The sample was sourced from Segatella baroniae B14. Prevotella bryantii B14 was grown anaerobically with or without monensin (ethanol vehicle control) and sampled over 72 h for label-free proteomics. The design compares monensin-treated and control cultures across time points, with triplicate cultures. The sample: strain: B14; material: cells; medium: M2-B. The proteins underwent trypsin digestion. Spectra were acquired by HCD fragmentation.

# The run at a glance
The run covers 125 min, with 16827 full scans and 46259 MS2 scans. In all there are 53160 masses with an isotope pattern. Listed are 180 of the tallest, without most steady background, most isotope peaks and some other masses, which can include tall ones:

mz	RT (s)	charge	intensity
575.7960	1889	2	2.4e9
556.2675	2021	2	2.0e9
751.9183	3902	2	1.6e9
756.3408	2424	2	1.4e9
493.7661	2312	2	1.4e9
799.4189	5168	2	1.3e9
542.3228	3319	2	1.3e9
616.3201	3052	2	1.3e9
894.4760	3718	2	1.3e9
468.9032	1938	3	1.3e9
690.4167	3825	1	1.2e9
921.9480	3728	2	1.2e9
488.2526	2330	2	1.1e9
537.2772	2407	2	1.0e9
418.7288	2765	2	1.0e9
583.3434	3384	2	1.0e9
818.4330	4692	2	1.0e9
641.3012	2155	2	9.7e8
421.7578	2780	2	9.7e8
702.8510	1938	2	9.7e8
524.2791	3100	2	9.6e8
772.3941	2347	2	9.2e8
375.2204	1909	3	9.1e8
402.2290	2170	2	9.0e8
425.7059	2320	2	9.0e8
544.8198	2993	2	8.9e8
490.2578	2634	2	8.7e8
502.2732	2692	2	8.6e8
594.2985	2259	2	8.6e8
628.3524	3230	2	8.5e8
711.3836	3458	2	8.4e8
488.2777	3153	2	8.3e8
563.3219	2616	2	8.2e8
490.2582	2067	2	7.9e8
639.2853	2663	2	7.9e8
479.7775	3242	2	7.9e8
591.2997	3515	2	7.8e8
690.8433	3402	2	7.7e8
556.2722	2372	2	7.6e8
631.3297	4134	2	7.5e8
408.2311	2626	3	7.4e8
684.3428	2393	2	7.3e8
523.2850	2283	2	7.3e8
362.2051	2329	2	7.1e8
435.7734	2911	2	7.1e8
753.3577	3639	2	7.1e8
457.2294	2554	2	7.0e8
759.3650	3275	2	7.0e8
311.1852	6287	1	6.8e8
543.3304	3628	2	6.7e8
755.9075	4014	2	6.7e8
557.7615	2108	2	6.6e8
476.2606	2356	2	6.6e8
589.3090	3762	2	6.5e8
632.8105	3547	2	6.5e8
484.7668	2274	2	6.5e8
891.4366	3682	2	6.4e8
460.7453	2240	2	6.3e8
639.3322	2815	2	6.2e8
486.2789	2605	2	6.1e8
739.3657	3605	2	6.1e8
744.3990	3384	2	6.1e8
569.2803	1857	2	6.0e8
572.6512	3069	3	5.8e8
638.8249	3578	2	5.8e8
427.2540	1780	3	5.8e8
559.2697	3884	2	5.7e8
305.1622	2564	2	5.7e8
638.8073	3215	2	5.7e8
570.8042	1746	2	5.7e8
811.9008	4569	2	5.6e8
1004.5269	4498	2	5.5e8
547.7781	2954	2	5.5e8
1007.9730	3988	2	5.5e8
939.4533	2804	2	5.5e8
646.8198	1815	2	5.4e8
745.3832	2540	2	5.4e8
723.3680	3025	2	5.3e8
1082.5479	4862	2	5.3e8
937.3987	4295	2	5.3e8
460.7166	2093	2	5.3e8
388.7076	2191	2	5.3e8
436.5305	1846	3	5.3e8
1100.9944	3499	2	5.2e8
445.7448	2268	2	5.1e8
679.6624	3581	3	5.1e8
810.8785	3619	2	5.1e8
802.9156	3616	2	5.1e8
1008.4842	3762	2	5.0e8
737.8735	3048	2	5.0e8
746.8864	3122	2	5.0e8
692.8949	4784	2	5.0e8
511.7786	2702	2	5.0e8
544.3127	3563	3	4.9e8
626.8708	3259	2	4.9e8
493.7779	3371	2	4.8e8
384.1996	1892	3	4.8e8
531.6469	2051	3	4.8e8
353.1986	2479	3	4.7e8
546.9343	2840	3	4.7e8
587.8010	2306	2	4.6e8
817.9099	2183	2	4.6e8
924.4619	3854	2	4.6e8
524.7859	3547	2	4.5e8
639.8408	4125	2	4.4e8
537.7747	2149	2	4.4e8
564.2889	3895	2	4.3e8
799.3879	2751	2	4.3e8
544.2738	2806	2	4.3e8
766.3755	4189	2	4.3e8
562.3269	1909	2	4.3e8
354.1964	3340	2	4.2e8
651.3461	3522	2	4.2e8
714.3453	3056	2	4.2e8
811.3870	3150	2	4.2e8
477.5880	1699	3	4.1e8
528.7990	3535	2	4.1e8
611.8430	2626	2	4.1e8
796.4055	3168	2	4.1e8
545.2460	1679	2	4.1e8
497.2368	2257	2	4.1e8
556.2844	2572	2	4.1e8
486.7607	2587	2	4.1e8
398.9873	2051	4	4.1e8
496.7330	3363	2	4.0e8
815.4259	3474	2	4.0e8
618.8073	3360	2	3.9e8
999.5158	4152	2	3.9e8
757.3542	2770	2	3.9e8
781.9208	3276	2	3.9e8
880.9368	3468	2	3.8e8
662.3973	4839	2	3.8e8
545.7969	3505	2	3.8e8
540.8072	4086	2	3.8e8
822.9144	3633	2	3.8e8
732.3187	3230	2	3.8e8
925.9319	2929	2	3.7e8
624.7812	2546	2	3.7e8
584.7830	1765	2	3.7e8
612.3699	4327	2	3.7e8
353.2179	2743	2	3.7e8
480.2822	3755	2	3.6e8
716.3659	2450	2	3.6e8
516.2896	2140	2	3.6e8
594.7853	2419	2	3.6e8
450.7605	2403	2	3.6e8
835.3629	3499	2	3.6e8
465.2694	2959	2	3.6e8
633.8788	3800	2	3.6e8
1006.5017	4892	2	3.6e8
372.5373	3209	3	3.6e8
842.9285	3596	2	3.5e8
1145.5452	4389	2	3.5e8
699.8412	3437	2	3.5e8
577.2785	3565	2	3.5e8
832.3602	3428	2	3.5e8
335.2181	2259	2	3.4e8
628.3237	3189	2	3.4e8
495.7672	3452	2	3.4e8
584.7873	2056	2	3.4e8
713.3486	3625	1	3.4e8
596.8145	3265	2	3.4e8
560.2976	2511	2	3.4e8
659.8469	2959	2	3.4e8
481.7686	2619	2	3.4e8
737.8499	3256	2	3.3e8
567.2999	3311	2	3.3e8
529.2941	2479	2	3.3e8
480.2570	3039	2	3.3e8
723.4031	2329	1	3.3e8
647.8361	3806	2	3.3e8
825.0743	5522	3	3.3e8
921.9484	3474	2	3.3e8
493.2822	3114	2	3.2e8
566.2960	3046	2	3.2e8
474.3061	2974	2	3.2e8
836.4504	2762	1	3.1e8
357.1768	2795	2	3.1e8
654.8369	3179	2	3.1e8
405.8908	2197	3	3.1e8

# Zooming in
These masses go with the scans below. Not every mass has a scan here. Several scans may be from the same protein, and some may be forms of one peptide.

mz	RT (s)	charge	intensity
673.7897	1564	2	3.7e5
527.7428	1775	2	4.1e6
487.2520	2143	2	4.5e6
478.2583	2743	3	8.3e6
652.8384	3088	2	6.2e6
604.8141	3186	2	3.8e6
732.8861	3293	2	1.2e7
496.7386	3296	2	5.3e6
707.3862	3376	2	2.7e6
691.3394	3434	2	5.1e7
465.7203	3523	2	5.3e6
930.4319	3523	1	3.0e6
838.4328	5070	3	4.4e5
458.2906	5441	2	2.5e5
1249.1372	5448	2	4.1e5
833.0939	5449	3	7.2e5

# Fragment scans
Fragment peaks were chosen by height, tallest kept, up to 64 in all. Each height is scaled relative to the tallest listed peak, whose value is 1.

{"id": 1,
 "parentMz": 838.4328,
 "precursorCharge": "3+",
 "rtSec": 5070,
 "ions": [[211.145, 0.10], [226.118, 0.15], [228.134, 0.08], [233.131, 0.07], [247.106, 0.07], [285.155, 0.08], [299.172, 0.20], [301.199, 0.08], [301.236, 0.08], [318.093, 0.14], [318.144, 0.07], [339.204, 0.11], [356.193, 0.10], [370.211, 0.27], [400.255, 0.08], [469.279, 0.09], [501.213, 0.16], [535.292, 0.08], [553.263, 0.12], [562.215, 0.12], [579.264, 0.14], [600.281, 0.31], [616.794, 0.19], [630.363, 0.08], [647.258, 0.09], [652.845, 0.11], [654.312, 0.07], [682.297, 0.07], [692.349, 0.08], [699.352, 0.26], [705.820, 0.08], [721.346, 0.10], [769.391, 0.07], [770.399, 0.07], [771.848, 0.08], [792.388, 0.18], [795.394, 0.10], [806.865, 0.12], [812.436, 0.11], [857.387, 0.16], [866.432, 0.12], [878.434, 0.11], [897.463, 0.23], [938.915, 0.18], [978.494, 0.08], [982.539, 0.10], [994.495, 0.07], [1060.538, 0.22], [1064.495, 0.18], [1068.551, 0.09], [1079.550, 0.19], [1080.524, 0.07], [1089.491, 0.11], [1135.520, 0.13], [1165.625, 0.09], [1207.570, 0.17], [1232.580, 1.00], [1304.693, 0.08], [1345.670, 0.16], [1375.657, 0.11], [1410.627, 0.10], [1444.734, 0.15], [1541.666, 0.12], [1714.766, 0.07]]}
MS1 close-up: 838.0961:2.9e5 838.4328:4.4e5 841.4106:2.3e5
Fragment ions: 535.292 y4; 721.346 y6; 792.388 y7; 978.494 y9; 1079.550 y10; 1207.570 b10; 795.394 y15-17^2
Peptide call: ILQQYPYDADIITSVAADLM(ox)QK via the M+1 peak
Confidence: leaning
Source protein: Tetratricopeptide repeat domain protein (PBR_2764, D8DZ51, Segatella baroniae), if the peptide is right

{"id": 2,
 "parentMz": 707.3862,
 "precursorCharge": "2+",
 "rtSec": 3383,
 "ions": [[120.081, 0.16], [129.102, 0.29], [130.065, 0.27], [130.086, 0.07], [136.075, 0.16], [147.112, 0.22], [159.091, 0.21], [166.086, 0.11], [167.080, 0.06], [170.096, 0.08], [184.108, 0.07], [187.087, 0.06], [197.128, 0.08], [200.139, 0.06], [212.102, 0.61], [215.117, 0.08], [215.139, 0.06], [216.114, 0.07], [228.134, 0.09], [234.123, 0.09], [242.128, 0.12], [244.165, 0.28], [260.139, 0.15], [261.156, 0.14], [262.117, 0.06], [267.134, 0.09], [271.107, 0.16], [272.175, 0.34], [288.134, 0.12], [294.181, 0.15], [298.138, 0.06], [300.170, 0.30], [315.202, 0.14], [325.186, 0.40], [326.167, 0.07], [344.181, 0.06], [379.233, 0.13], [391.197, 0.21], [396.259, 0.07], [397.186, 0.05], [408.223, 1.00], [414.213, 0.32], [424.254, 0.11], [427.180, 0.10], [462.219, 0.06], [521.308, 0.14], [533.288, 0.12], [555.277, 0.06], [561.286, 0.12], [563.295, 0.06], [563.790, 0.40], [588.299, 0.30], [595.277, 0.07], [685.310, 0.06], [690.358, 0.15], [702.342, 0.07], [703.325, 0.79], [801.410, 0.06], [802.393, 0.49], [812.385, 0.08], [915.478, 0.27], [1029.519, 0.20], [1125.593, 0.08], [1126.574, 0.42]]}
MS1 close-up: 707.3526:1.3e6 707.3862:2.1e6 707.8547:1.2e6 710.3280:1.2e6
Fragment ions: none
Peptide call: unassigned

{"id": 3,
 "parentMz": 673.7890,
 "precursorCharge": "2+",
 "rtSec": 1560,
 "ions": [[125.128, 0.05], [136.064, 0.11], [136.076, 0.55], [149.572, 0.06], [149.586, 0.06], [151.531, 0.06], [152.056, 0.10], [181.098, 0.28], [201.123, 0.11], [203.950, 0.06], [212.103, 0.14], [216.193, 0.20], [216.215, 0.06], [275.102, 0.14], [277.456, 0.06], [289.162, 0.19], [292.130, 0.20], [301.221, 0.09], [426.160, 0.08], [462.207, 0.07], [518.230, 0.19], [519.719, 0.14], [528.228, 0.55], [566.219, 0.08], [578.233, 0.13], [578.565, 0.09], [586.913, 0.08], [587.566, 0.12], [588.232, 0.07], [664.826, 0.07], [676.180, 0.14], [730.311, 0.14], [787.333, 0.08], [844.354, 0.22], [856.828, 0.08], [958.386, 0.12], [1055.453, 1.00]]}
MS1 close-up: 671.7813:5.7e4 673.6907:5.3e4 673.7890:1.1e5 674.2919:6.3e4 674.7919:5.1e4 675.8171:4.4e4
Fragment ions: 289.162 y3; 518.230 y6; 730.311 y8; 787.333 y9; 844.354 y10; 1055.453 y12; 528.228 y12^2; 292.130 b2; 519.719 y12-17^2; 275.102 b2-17; 212.103 int. PN; 136.076 Y immonium
Peptide call: YQPNGGPDGGDGGR
Confidence: confident
Source protein: GTPase Obg (obg, D8E028, Segatella baroniae)

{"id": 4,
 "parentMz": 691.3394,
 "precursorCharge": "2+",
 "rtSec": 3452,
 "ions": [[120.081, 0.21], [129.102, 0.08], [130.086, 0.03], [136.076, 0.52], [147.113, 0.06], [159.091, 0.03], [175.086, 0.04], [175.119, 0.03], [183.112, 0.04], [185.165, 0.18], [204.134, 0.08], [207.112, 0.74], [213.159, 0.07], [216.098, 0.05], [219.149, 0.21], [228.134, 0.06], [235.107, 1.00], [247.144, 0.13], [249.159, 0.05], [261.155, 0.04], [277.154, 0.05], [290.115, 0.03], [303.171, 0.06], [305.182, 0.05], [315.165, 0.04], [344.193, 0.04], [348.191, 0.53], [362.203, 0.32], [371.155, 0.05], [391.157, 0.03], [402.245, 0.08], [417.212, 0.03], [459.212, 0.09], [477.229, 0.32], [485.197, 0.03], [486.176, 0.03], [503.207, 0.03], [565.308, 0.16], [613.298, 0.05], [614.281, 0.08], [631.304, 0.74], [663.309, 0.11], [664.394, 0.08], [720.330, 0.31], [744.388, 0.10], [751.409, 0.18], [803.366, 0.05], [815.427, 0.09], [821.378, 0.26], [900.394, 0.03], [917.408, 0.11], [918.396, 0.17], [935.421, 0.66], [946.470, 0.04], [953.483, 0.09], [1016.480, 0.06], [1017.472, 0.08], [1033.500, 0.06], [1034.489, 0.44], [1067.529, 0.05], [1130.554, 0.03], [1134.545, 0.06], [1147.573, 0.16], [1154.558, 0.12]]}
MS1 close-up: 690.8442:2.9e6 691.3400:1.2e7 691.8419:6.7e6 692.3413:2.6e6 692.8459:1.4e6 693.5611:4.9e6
Fragment ions: none
Peptide call: unassigned
Several fragments fit a peptide of similar m/z: VFTSMAIPGSENK, 2+, precursor 690.84. Ions: 147.113 y1; 247.144 b2; 261.155 y2; 348.191 b3; 477.229 y4; 631.304 y6; 744.388 y7; 815.427 y8; 946.470 y9; 1033.500 y10; 1134.545 y11

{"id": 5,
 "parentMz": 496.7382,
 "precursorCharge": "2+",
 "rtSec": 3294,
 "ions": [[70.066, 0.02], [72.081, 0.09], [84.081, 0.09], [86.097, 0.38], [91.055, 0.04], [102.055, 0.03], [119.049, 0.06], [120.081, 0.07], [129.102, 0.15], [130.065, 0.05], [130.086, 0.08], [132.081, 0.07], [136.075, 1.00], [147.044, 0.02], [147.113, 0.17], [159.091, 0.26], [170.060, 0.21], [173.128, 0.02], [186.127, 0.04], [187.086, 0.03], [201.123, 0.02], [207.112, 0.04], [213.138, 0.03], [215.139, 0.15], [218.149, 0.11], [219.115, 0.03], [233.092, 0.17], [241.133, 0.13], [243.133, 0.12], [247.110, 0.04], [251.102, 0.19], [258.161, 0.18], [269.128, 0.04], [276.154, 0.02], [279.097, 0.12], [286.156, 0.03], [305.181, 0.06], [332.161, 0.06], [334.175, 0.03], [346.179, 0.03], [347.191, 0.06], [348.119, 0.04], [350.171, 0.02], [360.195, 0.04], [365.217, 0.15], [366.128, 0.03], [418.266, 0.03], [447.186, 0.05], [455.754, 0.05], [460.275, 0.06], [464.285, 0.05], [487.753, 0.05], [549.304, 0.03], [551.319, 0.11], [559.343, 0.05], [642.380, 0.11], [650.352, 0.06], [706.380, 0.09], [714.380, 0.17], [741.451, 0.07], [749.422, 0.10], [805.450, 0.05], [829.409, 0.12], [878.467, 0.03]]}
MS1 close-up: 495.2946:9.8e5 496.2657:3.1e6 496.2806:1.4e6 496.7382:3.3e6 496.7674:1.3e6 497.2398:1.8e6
Fragment ions: 147.113 y1; 218.149 y2; 365.217 y3; 464.285 y4; 551.319 y5; 714.380 y6; 829.409 y7; 279.097 b2; 129.102 y1-18; 130.086 y1-17; 201.123 y2-17; 251.102 a2; 219.115 int. FA; 332.161 int. YSV-18; 334.175 int. SVF; 348.119 int. DYS-18; 350.171 int. YSV; 366.128 int. DYS; 72.081 V immonium; 84.081 K-17 immonium; 120.081 F immonium; 136.075 Y immonium
Peptide call: YDYSVFAK
Confidence: confident
Source protein: Putative TonB dependent receptor (PBR_1641, D8DVN3, Segatella baroniae)
Likely interfering peptide: WVM(ox)VLAEK, 2+, precursor 496.27. Ions: 276.154 y2; 286.156 b2; 347.191 y3; 460.275 y4; 559.343 y5; 706.380 y6; 805.450 y7

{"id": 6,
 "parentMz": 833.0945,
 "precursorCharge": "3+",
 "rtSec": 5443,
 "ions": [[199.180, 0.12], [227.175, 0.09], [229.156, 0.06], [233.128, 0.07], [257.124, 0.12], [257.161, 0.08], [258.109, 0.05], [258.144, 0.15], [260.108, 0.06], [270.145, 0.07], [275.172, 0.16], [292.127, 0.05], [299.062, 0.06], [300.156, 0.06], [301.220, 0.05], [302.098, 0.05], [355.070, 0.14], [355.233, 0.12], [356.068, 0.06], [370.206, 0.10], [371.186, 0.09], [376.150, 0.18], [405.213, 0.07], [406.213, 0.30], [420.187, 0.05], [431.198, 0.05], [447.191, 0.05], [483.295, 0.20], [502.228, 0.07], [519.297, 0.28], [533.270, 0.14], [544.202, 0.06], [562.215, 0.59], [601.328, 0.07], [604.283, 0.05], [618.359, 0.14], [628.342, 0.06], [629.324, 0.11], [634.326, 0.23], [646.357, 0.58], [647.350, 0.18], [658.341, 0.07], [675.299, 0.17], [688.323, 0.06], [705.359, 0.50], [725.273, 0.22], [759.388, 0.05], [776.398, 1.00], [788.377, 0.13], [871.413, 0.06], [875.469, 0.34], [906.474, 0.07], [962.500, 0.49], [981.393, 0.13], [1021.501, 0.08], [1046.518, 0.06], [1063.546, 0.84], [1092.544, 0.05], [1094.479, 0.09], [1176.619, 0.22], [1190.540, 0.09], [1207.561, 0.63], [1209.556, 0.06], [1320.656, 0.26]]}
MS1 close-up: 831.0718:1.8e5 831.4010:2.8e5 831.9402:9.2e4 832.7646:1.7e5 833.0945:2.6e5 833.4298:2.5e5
Fragment ions: 275.172 y2; 406.213 y3; 519.297 y4; 634.326 y5; 705.359 y6; 776.398 y7; 875.469 y8; 962.500 y9; 1063.546 y10; 1176.619 y11; 227.175 b2; 355.233 b3; 483.295 b4; 646.357 b5; 906.474 b7; 1021.501 b8; 1092.544 b9; 1207.561 b10; 1320.656 b11; 257.161 y2-18; 258.144 y2-17; 1046.518 y10-17; 628.342 b5-18; 629.324 b5-17; 1190.540 b10-17; 199.180 a2; 618.359 a5; 257.124 int. QQ; 258.109 int. AAD; 260.108 int. MQ; 300.156 int. ADI; 302.098 int. DAD; 370.206 int. LQQ; 376.150 int. PYD; 420.187 int. QQY; 431.198 int. ADLM; 447.191 int. PYDA; 533.270 int. LQQY; 562.215 int. PYDAD; 675.299 int. PYDADI
Peptide call: ILQQYPYDADIITSVAADLMQK via the M+1 peak
Confidence: confident
Source protein: Tetratricopeptide repeat domain protein (PBR_2764, D8DZ51, Segatella baroniae)

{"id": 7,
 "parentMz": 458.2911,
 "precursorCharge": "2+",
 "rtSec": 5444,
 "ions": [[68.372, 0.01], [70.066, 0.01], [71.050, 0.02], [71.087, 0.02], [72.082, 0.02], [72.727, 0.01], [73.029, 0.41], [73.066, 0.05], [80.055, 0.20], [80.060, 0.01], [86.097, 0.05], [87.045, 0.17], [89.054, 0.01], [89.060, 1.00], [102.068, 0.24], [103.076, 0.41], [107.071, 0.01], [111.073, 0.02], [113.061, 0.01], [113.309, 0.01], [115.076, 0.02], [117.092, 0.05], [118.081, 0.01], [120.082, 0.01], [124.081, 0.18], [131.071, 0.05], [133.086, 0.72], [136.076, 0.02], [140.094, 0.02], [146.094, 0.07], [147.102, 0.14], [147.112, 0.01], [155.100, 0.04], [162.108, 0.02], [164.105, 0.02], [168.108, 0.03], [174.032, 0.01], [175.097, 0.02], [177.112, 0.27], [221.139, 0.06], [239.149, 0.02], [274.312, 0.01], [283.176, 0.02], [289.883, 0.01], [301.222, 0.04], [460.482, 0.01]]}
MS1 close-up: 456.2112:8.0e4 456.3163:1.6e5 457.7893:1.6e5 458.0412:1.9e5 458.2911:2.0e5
Fragment ions: none
Peptide call: none found

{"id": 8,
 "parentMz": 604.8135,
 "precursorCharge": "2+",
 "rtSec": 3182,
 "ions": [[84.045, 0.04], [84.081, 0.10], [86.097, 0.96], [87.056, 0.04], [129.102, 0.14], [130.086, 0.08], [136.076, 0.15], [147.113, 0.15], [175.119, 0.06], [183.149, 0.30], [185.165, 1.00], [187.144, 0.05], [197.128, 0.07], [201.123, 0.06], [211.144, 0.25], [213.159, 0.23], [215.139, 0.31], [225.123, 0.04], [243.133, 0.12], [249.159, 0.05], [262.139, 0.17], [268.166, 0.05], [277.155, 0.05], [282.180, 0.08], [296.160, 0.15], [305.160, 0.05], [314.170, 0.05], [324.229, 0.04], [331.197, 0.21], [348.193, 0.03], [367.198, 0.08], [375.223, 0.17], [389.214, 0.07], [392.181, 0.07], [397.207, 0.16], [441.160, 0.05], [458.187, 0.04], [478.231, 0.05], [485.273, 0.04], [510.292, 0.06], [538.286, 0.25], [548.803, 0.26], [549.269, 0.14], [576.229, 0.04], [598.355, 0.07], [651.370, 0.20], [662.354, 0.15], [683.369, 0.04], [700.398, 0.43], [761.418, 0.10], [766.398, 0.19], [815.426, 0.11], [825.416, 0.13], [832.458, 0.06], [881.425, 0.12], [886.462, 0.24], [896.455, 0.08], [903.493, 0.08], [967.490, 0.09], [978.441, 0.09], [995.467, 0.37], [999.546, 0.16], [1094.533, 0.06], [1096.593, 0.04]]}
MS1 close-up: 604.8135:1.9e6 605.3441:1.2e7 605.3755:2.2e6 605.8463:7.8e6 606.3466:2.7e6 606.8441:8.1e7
Fragment ions: none
Peptide call: unidentified
Several fragments fit a peptide of similar m/z: LPLADPTLNQK, 2+, precursor 605.34. Ions: 147.113 y1; 211.144 b2; 324.229 b3; 389.214 y3; 510.292 b5; 700.398 y6; 815.426 y7; 886.462 y8; 999.546 y9; 1096.593 y10

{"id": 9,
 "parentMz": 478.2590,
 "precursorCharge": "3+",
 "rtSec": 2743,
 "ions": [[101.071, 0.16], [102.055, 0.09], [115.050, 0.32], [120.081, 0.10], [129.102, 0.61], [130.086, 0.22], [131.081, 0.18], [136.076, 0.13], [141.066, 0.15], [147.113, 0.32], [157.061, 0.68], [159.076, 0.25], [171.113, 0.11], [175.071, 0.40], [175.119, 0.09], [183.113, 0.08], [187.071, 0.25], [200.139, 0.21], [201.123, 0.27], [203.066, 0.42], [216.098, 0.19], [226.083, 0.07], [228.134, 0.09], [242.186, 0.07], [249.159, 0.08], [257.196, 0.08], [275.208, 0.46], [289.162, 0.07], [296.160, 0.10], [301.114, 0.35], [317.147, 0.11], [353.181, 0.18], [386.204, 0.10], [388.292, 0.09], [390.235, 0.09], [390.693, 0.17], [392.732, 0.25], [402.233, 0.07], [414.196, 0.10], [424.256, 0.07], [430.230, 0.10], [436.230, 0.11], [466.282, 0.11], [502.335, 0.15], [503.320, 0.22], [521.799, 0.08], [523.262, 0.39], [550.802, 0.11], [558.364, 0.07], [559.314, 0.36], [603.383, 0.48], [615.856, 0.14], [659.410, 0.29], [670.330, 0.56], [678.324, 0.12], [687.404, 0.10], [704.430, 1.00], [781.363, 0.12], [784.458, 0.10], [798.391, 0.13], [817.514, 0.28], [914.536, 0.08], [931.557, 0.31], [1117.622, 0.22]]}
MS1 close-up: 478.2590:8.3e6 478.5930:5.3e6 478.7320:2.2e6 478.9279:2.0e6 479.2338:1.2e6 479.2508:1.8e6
Fragment ions: 147.113 y1; 275.208 y2; 388.292 y3; 502.335 y4; 603.383 y5; 704.430 y6; 817.514 y7; 931.557 y8; 466.282 y8^2; 1117.622 y10; 559.314 y10^2; 615.856 y11^2; 203.066 b2; 129.102 y1-18; 130.086 y1-17; 257.196 y2-18; 687.404 y6-17; 914.536 y8-17; 521.799 y9-18^2; 550.802 y10-17^2; 175.071 a2; 301.114 int. GEN; 317.147 int. TTN; 414.196 int. IGEN; 430.230 int. NLTT; 102.055 E immonium
Peptide call: SDIGENLTTNIKK
Confidence: confident
Source protein: Putative TonB dependent receptor (PBR_1641, D8DVN3, Segatella baroniae)
Likely interfering peptide: ASQFSFNR, 2+, precursor 478.73. Ions: 159.076 b2; 175.119 y1; 289.162 y2; 436.230 y3; 523.262 y4; 670.330 y5; 798.391 y6

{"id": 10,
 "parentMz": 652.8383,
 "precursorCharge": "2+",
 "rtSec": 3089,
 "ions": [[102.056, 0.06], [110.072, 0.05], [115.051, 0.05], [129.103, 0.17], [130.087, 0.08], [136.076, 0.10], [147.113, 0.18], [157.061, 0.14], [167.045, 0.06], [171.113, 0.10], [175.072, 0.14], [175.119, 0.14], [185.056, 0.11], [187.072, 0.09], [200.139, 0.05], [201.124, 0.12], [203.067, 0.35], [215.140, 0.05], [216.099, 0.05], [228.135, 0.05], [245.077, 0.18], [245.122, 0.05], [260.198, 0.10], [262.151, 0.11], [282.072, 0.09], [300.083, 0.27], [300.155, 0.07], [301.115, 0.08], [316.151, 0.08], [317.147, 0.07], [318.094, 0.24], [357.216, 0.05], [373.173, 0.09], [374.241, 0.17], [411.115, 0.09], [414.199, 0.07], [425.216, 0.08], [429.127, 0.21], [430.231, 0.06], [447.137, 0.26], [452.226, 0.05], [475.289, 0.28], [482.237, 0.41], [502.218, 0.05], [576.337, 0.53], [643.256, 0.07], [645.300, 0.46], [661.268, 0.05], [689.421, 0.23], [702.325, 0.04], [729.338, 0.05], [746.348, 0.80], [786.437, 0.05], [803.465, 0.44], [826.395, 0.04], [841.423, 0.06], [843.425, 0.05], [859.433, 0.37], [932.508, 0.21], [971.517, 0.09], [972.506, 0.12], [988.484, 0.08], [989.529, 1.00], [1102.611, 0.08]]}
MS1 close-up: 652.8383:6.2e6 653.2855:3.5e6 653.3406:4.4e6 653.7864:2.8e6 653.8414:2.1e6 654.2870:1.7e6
Against scan 9, this peptide measures about 128.09 Da lighter. Shared peaks include that scan's b2 and y1. Moved by the same mass: that scan's y3 to 260.198 (y2 here), y4 to 374.241 (y3 here), y5 to 475.289 (y4 here), y6 to 576.337 (y5 here), y7 to 689.421 (y6 here).
Fragment ions: 147.113 y1; 260.198 y2; 374.241 y3; 475.289 y4; 576.337 y5; 689.421 y6; 803.465 y7; 932.508 y8; 989.529 y9; 1102.611 y10; 203.067 b2; 316.151 b3; 373.173 b4; 502.218 b5; 729.338 b7; 129.103 y1-18; 130.087 y1-17; 357.216 y3-17; 786.437 y7-17; 971.517 y9-18; 972.506 y9-17; 185.056 b2-18; 175.072 a2; 171.113 int. IG; 187.072 int. GE; 200.139 int. NL-28; 215.140 int. LT; 216.099 int. TN; 228.135 int. NL; 300.155 int. IGE; 301.115 int. GEN; 317.147 int. TTN; 414.199 int. IGEN; 430.231 int. NLTT; 102.056 E immonium
Peptide call: SDIGENLTTNIK
Confidence: confident
Source protein: Putative TonB dependent receptor (PBR_1641, D8DVN3, Segatella baroniae)

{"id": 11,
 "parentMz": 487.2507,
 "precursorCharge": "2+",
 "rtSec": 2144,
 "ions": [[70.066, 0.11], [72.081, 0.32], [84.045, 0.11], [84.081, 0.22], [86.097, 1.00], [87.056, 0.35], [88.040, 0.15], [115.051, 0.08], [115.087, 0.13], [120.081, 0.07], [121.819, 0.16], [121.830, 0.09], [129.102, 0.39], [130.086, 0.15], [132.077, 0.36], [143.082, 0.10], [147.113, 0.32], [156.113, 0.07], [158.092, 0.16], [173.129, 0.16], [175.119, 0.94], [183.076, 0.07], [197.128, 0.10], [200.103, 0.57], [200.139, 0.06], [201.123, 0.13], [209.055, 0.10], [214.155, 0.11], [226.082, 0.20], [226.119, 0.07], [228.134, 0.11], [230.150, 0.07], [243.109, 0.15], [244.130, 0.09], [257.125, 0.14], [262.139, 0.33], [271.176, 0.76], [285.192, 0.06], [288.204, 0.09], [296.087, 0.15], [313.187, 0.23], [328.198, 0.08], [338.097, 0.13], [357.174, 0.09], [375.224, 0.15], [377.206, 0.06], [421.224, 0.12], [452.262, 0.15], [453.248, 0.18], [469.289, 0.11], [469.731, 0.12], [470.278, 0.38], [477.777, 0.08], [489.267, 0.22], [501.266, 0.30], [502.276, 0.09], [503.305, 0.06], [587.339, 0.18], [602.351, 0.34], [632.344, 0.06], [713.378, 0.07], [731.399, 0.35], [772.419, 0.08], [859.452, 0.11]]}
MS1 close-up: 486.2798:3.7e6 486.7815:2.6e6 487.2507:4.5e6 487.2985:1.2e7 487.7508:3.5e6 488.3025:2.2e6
Fragment ions: 147.113 y1; 262.139 y2; 375.224 y3; 489.267 y4; 602.351 y5; 731.399 y6; 859.452 y7; 243.109 b2; 129.102 y1-18; 130.086 y1-17; 244.130 y2-18; 713.378 y6-18; 421.224 y7-18^2; 226.082 b2-17; 87.056 a1; 357.174 int. ELN; 84.045 E-18 immonium; 84.081 K-17 immonium; 86.097 L/I immonium; 88.040 D immonium
Peptide call: NQELNIDK
Confidence: confident
Source protein: Putative TonB dependent receptor (PBR_1641, D8DVN3, Segatella baroniae)

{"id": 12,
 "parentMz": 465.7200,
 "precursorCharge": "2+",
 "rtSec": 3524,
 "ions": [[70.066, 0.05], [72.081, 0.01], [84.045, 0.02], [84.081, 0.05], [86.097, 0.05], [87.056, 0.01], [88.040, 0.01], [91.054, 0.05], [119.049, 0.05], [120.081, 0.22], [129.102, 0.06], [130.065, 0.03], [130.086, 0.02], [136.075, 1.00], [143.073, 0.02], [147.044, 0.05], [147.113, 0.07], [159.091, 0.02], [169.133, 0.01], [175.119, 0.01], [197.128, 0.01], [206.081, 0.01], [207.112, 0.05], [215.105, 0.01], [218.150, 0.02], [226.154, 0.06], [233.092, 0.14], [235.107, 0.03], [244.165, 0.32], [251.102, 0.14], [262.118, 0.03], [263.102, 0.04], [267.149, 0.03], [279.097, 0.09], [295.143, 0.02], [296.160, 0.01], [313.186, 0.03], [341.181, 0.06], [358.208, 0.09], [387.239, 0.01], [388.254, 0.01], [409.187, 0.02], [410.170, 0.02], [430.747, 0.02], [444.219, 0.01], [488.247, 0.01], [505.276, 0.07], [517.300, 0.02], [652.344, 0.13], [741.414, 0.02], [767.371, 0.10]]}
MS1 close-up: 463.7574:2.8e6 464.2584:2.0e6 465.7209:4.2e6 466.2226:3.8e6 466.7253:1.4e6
Fragment ions: 147.113 y1; 244.165 y2; 358.208 y3; 505.276 y4; 652.344 y5; 767.371 y6; 279.097 b2; 129.102 y1-18; 130.086 y1-17; 226.154 y2-18; 341.181 y3-17; 488.247 y4-17; 251.102 a2; 235.107 int. DF-28; 262.118 int. FN; 263.102 int. DF; 267.149 int. FF-28; 295.143 int. FF; 409.187 int. FFN; 410.170 int. DFF; 70.066 P immonium; 84.081 K-17 immonium; 87.056 N immonium; 88.040 D immonium; 120.081 F immonium; 136.075 Y immonium
Peptide call: YDFFNPK
Confidence: confident
Source protein: Putative TonB dependent receptor (PBR_1641, D8DVN3, Segatella baroniae)

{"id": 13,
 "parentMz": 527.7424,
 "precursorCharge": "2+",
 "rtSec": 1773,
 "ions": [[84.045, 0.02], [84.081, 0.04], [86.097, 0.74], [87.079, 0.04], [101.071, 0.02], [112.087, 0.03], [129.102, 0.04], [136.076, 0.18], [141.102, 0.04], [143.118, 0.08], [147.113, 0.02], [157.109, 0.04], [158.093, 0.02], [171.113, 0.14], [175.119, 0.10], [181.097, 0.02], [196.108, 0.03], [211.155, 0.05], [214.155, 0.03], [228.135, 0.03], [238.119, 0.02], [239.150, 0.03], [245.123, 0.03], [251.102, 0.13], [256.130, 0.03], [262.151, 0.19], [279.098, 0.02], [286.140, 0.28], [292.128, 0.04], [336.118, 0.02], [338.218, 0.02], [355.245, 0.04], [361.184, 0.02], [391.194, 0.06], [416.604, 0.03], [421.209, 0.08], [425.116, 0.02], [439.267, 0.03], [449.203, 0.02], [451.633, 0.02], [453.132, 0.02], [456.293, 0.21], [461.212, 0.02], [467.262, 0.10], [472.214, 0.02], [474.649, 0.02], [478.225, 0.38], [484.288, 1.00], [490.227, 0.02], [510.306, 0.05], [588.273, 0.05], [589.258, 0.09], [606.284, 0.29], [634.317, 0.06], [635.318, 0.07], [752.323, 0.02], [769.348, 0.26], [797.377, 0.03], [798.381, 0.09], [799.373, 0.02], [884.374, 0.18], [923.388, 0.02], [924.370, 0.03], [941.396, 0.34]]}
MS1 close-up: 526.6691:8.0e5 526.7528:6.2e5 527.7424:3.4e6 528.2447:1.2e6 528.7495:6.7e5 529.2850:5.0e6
Fragment ions: 175.119 y1; 262.151 y2; 391.194 y3; 478.225 y4; 606.284 y5; 769.348 y6; 884.374 y7; 941.396 y8; 171.113 b2; 286.140 b3; 449.203 b4; 157.109 y1-18; 158.093 y1-17; 245.123 y2-17; 588.273 y5-18; 589.258 y5-17; 752.323 y6-17; 923.388 y8-18; 924.370 y8-17; 143.118 a2; 421.209 a4; 251.102 int. DY-28; 279.098 int. DY; 292.128 int. YQ; 336.118 int. GDY; 84.045 E-18 immonium; 86.097 L/I immonium; 101.071 Q immonium; 112.087 R-17 immonium; 136.076 Y immonium
Peptide call: LGDYQSESR
Confidence: confident
Source protein: Tetratricopeptide repeat domain protein (PBR_2764, D8DZ51, Segatella baroniae)

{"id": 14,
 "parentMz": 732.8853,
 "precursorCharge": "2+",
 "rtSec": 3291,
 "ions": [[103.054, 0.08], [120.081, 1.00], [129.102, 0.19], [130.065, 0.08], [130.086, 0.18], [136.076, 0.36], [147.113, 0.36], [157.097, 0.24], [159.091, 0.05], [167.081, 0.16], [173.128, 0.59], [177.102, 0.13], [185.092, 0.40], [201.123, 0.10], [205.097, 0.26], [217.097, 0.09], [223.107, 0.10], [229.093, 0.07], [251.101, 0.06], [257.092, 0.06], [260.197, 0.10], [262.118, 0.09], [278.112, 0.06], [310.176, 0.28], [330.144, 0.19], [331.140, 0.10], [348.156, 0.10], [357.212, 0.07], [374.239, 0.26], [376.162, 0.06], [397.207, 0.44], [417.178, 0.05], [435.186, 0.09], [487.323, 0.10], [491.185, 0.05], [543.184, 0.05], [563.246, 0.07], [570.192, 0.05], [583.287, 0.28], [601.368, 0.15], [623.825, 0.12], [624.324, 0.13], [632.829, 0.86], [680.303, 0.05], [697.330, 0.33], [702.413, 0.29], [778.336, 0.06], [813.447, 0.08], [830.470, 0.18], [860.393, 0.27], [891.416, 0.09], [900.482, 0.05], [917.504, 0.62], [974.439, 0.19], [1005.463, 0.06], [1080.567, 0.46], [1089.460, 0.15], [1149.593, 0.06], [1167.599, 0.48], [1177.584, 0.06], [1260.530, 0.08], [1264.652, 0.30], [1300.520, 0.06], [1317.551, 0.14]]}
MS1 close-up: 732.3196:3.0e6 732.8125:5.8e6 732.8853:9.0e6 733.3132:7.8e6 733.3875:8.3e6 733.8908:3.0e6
Fragment ions: 147.113 y1; 260.197 y2; 374.239 y3; 487.323 y4; 601.368 y5; 702.413 y6; 830.470 y7; 917.504 y8; 1080.567 y9; 1167.599 y10; 1264.652 y11; 632.829 y11^2; 201.123 b2; 129.102 y1-18; 130.086 y1-17; 357.212 y3-17; 813.447 y7-17; 900.482 y8-17; 1149.593 y10-18; 623.825 y11-18^2; 173.128 a2; 157.097 int. PS-28; 167.081 int. PS-18; 185.092 int. PS; 223.107 int. SY-28; 251.101 int. SY; 330.144 int. PSY-18; 348.156 int. PSY; 435.186 int. PSYS; 563.246 int. PSYSQ; 136.076 Y immonium; 624.324 y11-18^2+i
Peptide call: SLPSYSQTNINLK
Confidence: confident
Source protein: Putative TonB dependent receptor (PBR_1641, D8DVN3, Segatella baroniae)
Likely interfering peptide: FGGNNNYNWSYK, 2+, precursor 732.32. Ions: 205.097 b2; 262.118 b3; 310.176 y2; 376.162 b4; 397.207 y3; 583.287 y4; 697.330 y5; 860.393 y6; 974.439 y7

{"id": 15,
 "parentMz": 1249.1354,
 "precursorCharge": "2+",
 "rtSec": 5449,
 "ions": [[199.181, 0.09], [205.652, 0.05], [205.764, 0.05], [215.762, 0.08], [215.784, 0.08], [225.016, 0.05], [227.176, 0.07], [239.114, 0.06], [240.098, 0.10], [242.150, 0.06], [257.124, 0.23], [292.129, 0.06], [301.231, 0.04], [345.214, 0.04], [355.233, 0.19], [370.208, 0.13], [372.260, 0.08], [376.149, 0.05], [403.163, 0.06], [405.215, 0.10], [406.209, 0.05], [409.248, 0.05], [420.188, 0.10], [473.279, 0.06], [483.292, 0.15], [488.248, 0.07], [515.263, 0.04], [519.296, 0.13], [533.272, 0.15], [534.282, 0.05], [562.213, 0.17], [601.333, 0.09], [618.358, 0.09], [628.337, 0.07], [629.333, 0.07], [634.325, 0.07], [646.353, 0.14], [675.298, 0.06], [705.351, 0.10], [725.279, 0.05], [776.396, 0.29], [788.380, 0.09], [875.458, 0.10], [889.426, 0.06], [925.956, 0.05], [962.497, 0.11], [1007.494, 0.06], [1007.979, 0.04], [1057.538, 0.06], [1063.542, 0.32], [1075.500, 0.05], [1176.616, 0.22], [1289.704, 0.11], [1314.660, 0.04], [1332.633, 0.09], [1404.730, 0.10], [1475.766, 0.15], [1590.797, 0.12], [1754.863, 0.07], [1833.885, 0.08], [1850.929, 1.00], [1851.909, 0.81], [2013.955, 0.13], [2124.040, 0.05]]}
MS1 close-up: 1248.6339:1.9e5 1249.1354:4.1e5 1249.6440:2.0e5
Fragment ions: 406.209 y3; 519.296 y4; 634.325 y5; 705.351 y6; 776.396 y7; 875.458 y8; 962.497 y9; 1063.542 y10; 1176.616 y11; 1289.704 y12; 1404.730 y13; 1475.766 y14; 1590.797 y15; 1850.929 y17; 925.956 y17^2; 2013.955 y18; 1007.494 y18^2; 227.176 b2; 355.233 b3; 483.292 b4; 646.353 b5; 1833.885 y17-17; 2124.040 y19-18; 628.337 b5-18; 629.333 b5-17; 1075.500 b9-17; 199.181 a2; 618.358 a5; 242.150 int. LQ; 257.124 int. QQ; 292.129 int. QY; 370.208 int. LQQ; 376.149 int. PYD; 420.188 int. QQY; 533.272 int. LQQY; 562.213 int. PYDAD; 675.298 int. PYDADI
Peptide call: ILQQYPYDADIITSVAADLMQK via the M+1 peak
Confidence: confident
Source protein: Tetratricopeptide repeat domain protein (PBR_2764, D8DZ51, Segatella baroniae)

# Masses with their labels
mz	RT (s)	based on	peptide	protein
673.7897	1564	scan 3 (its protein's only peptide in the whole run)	YQPNGGPDGGDGGR	obg (rests on one peptide)
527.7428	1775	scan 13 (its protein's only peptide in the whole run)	LGDYQSESR	Tetratricopeptide repeat domain protein (D8DZ51) (rests on one peptide)
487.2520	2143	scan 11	NQELNIDK	Putative TonB dependent receptor (D8DVN3)
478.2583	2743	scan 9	SDIGENLTTNIKK	Putative TonB dependent receptor (D8DVN3)
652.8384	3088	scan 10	SDIGENLTTNIK	Putative TonB dependent receptor (D8DVN3)
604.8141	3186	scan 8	unassigned	-
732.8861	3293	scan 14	SLPSYSQTNINLK	Putative TonB dependent receptor (D8DVN3)
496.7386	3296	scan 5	YDYSVFAK	Putative TonB dependent receptor (D8DVN3)
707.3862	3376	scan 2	unassigned	-
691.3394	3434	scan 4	unassigned	-
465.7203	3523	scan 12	YDFFNPK	Putative TonB dependent receptor (D8DVN3)
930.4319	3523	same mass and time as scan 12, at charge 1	YDFFNPK	Putative TonB dependent receptor (D8DVN3)
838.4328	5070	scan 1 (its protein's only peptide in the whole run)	ILQQYPYDADIITSVAADLM(ox)QK via the M+1 peak (uncertain)	Tetratricopeptide repeat domain protein (D8DZ51), if the peptide is right (rests on one peptide)
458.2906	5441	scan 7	unassigned	-
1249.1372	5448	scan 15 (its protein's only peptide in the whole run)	ILQQYPYDADIITSVAADLMQK via the M+1 peak	Tetratricopeptide repeat domain protein (D8DZ51) (rests on one peptide)
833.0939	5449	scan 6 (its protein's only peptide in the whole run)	ILQQYPYDADIITSVAADLMQK via the M+1 peak	Tetratricopeptide repeat domain protein (D8DZ51) (rests on one peptide)

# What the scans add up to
- Scans 5, 9, 10, 11, 12 and 14: 6 peptides of Putative TonB dependent receptor (PBR_1641, D8DVN3, Segatella baroniae). These scans cover residues 447-454, 496-503, 505-511, 589-601 and 703-715 of its 786 residues.
- Scans 6, 13 and 15: 2 peptides of Tetratricopeptide repeat domain protein (PBR_2764, D8DZ51, Segatella baroniae). These scans cover residues 65-73 and 111-132 of its 350 residues. Scan 1 may belong here too.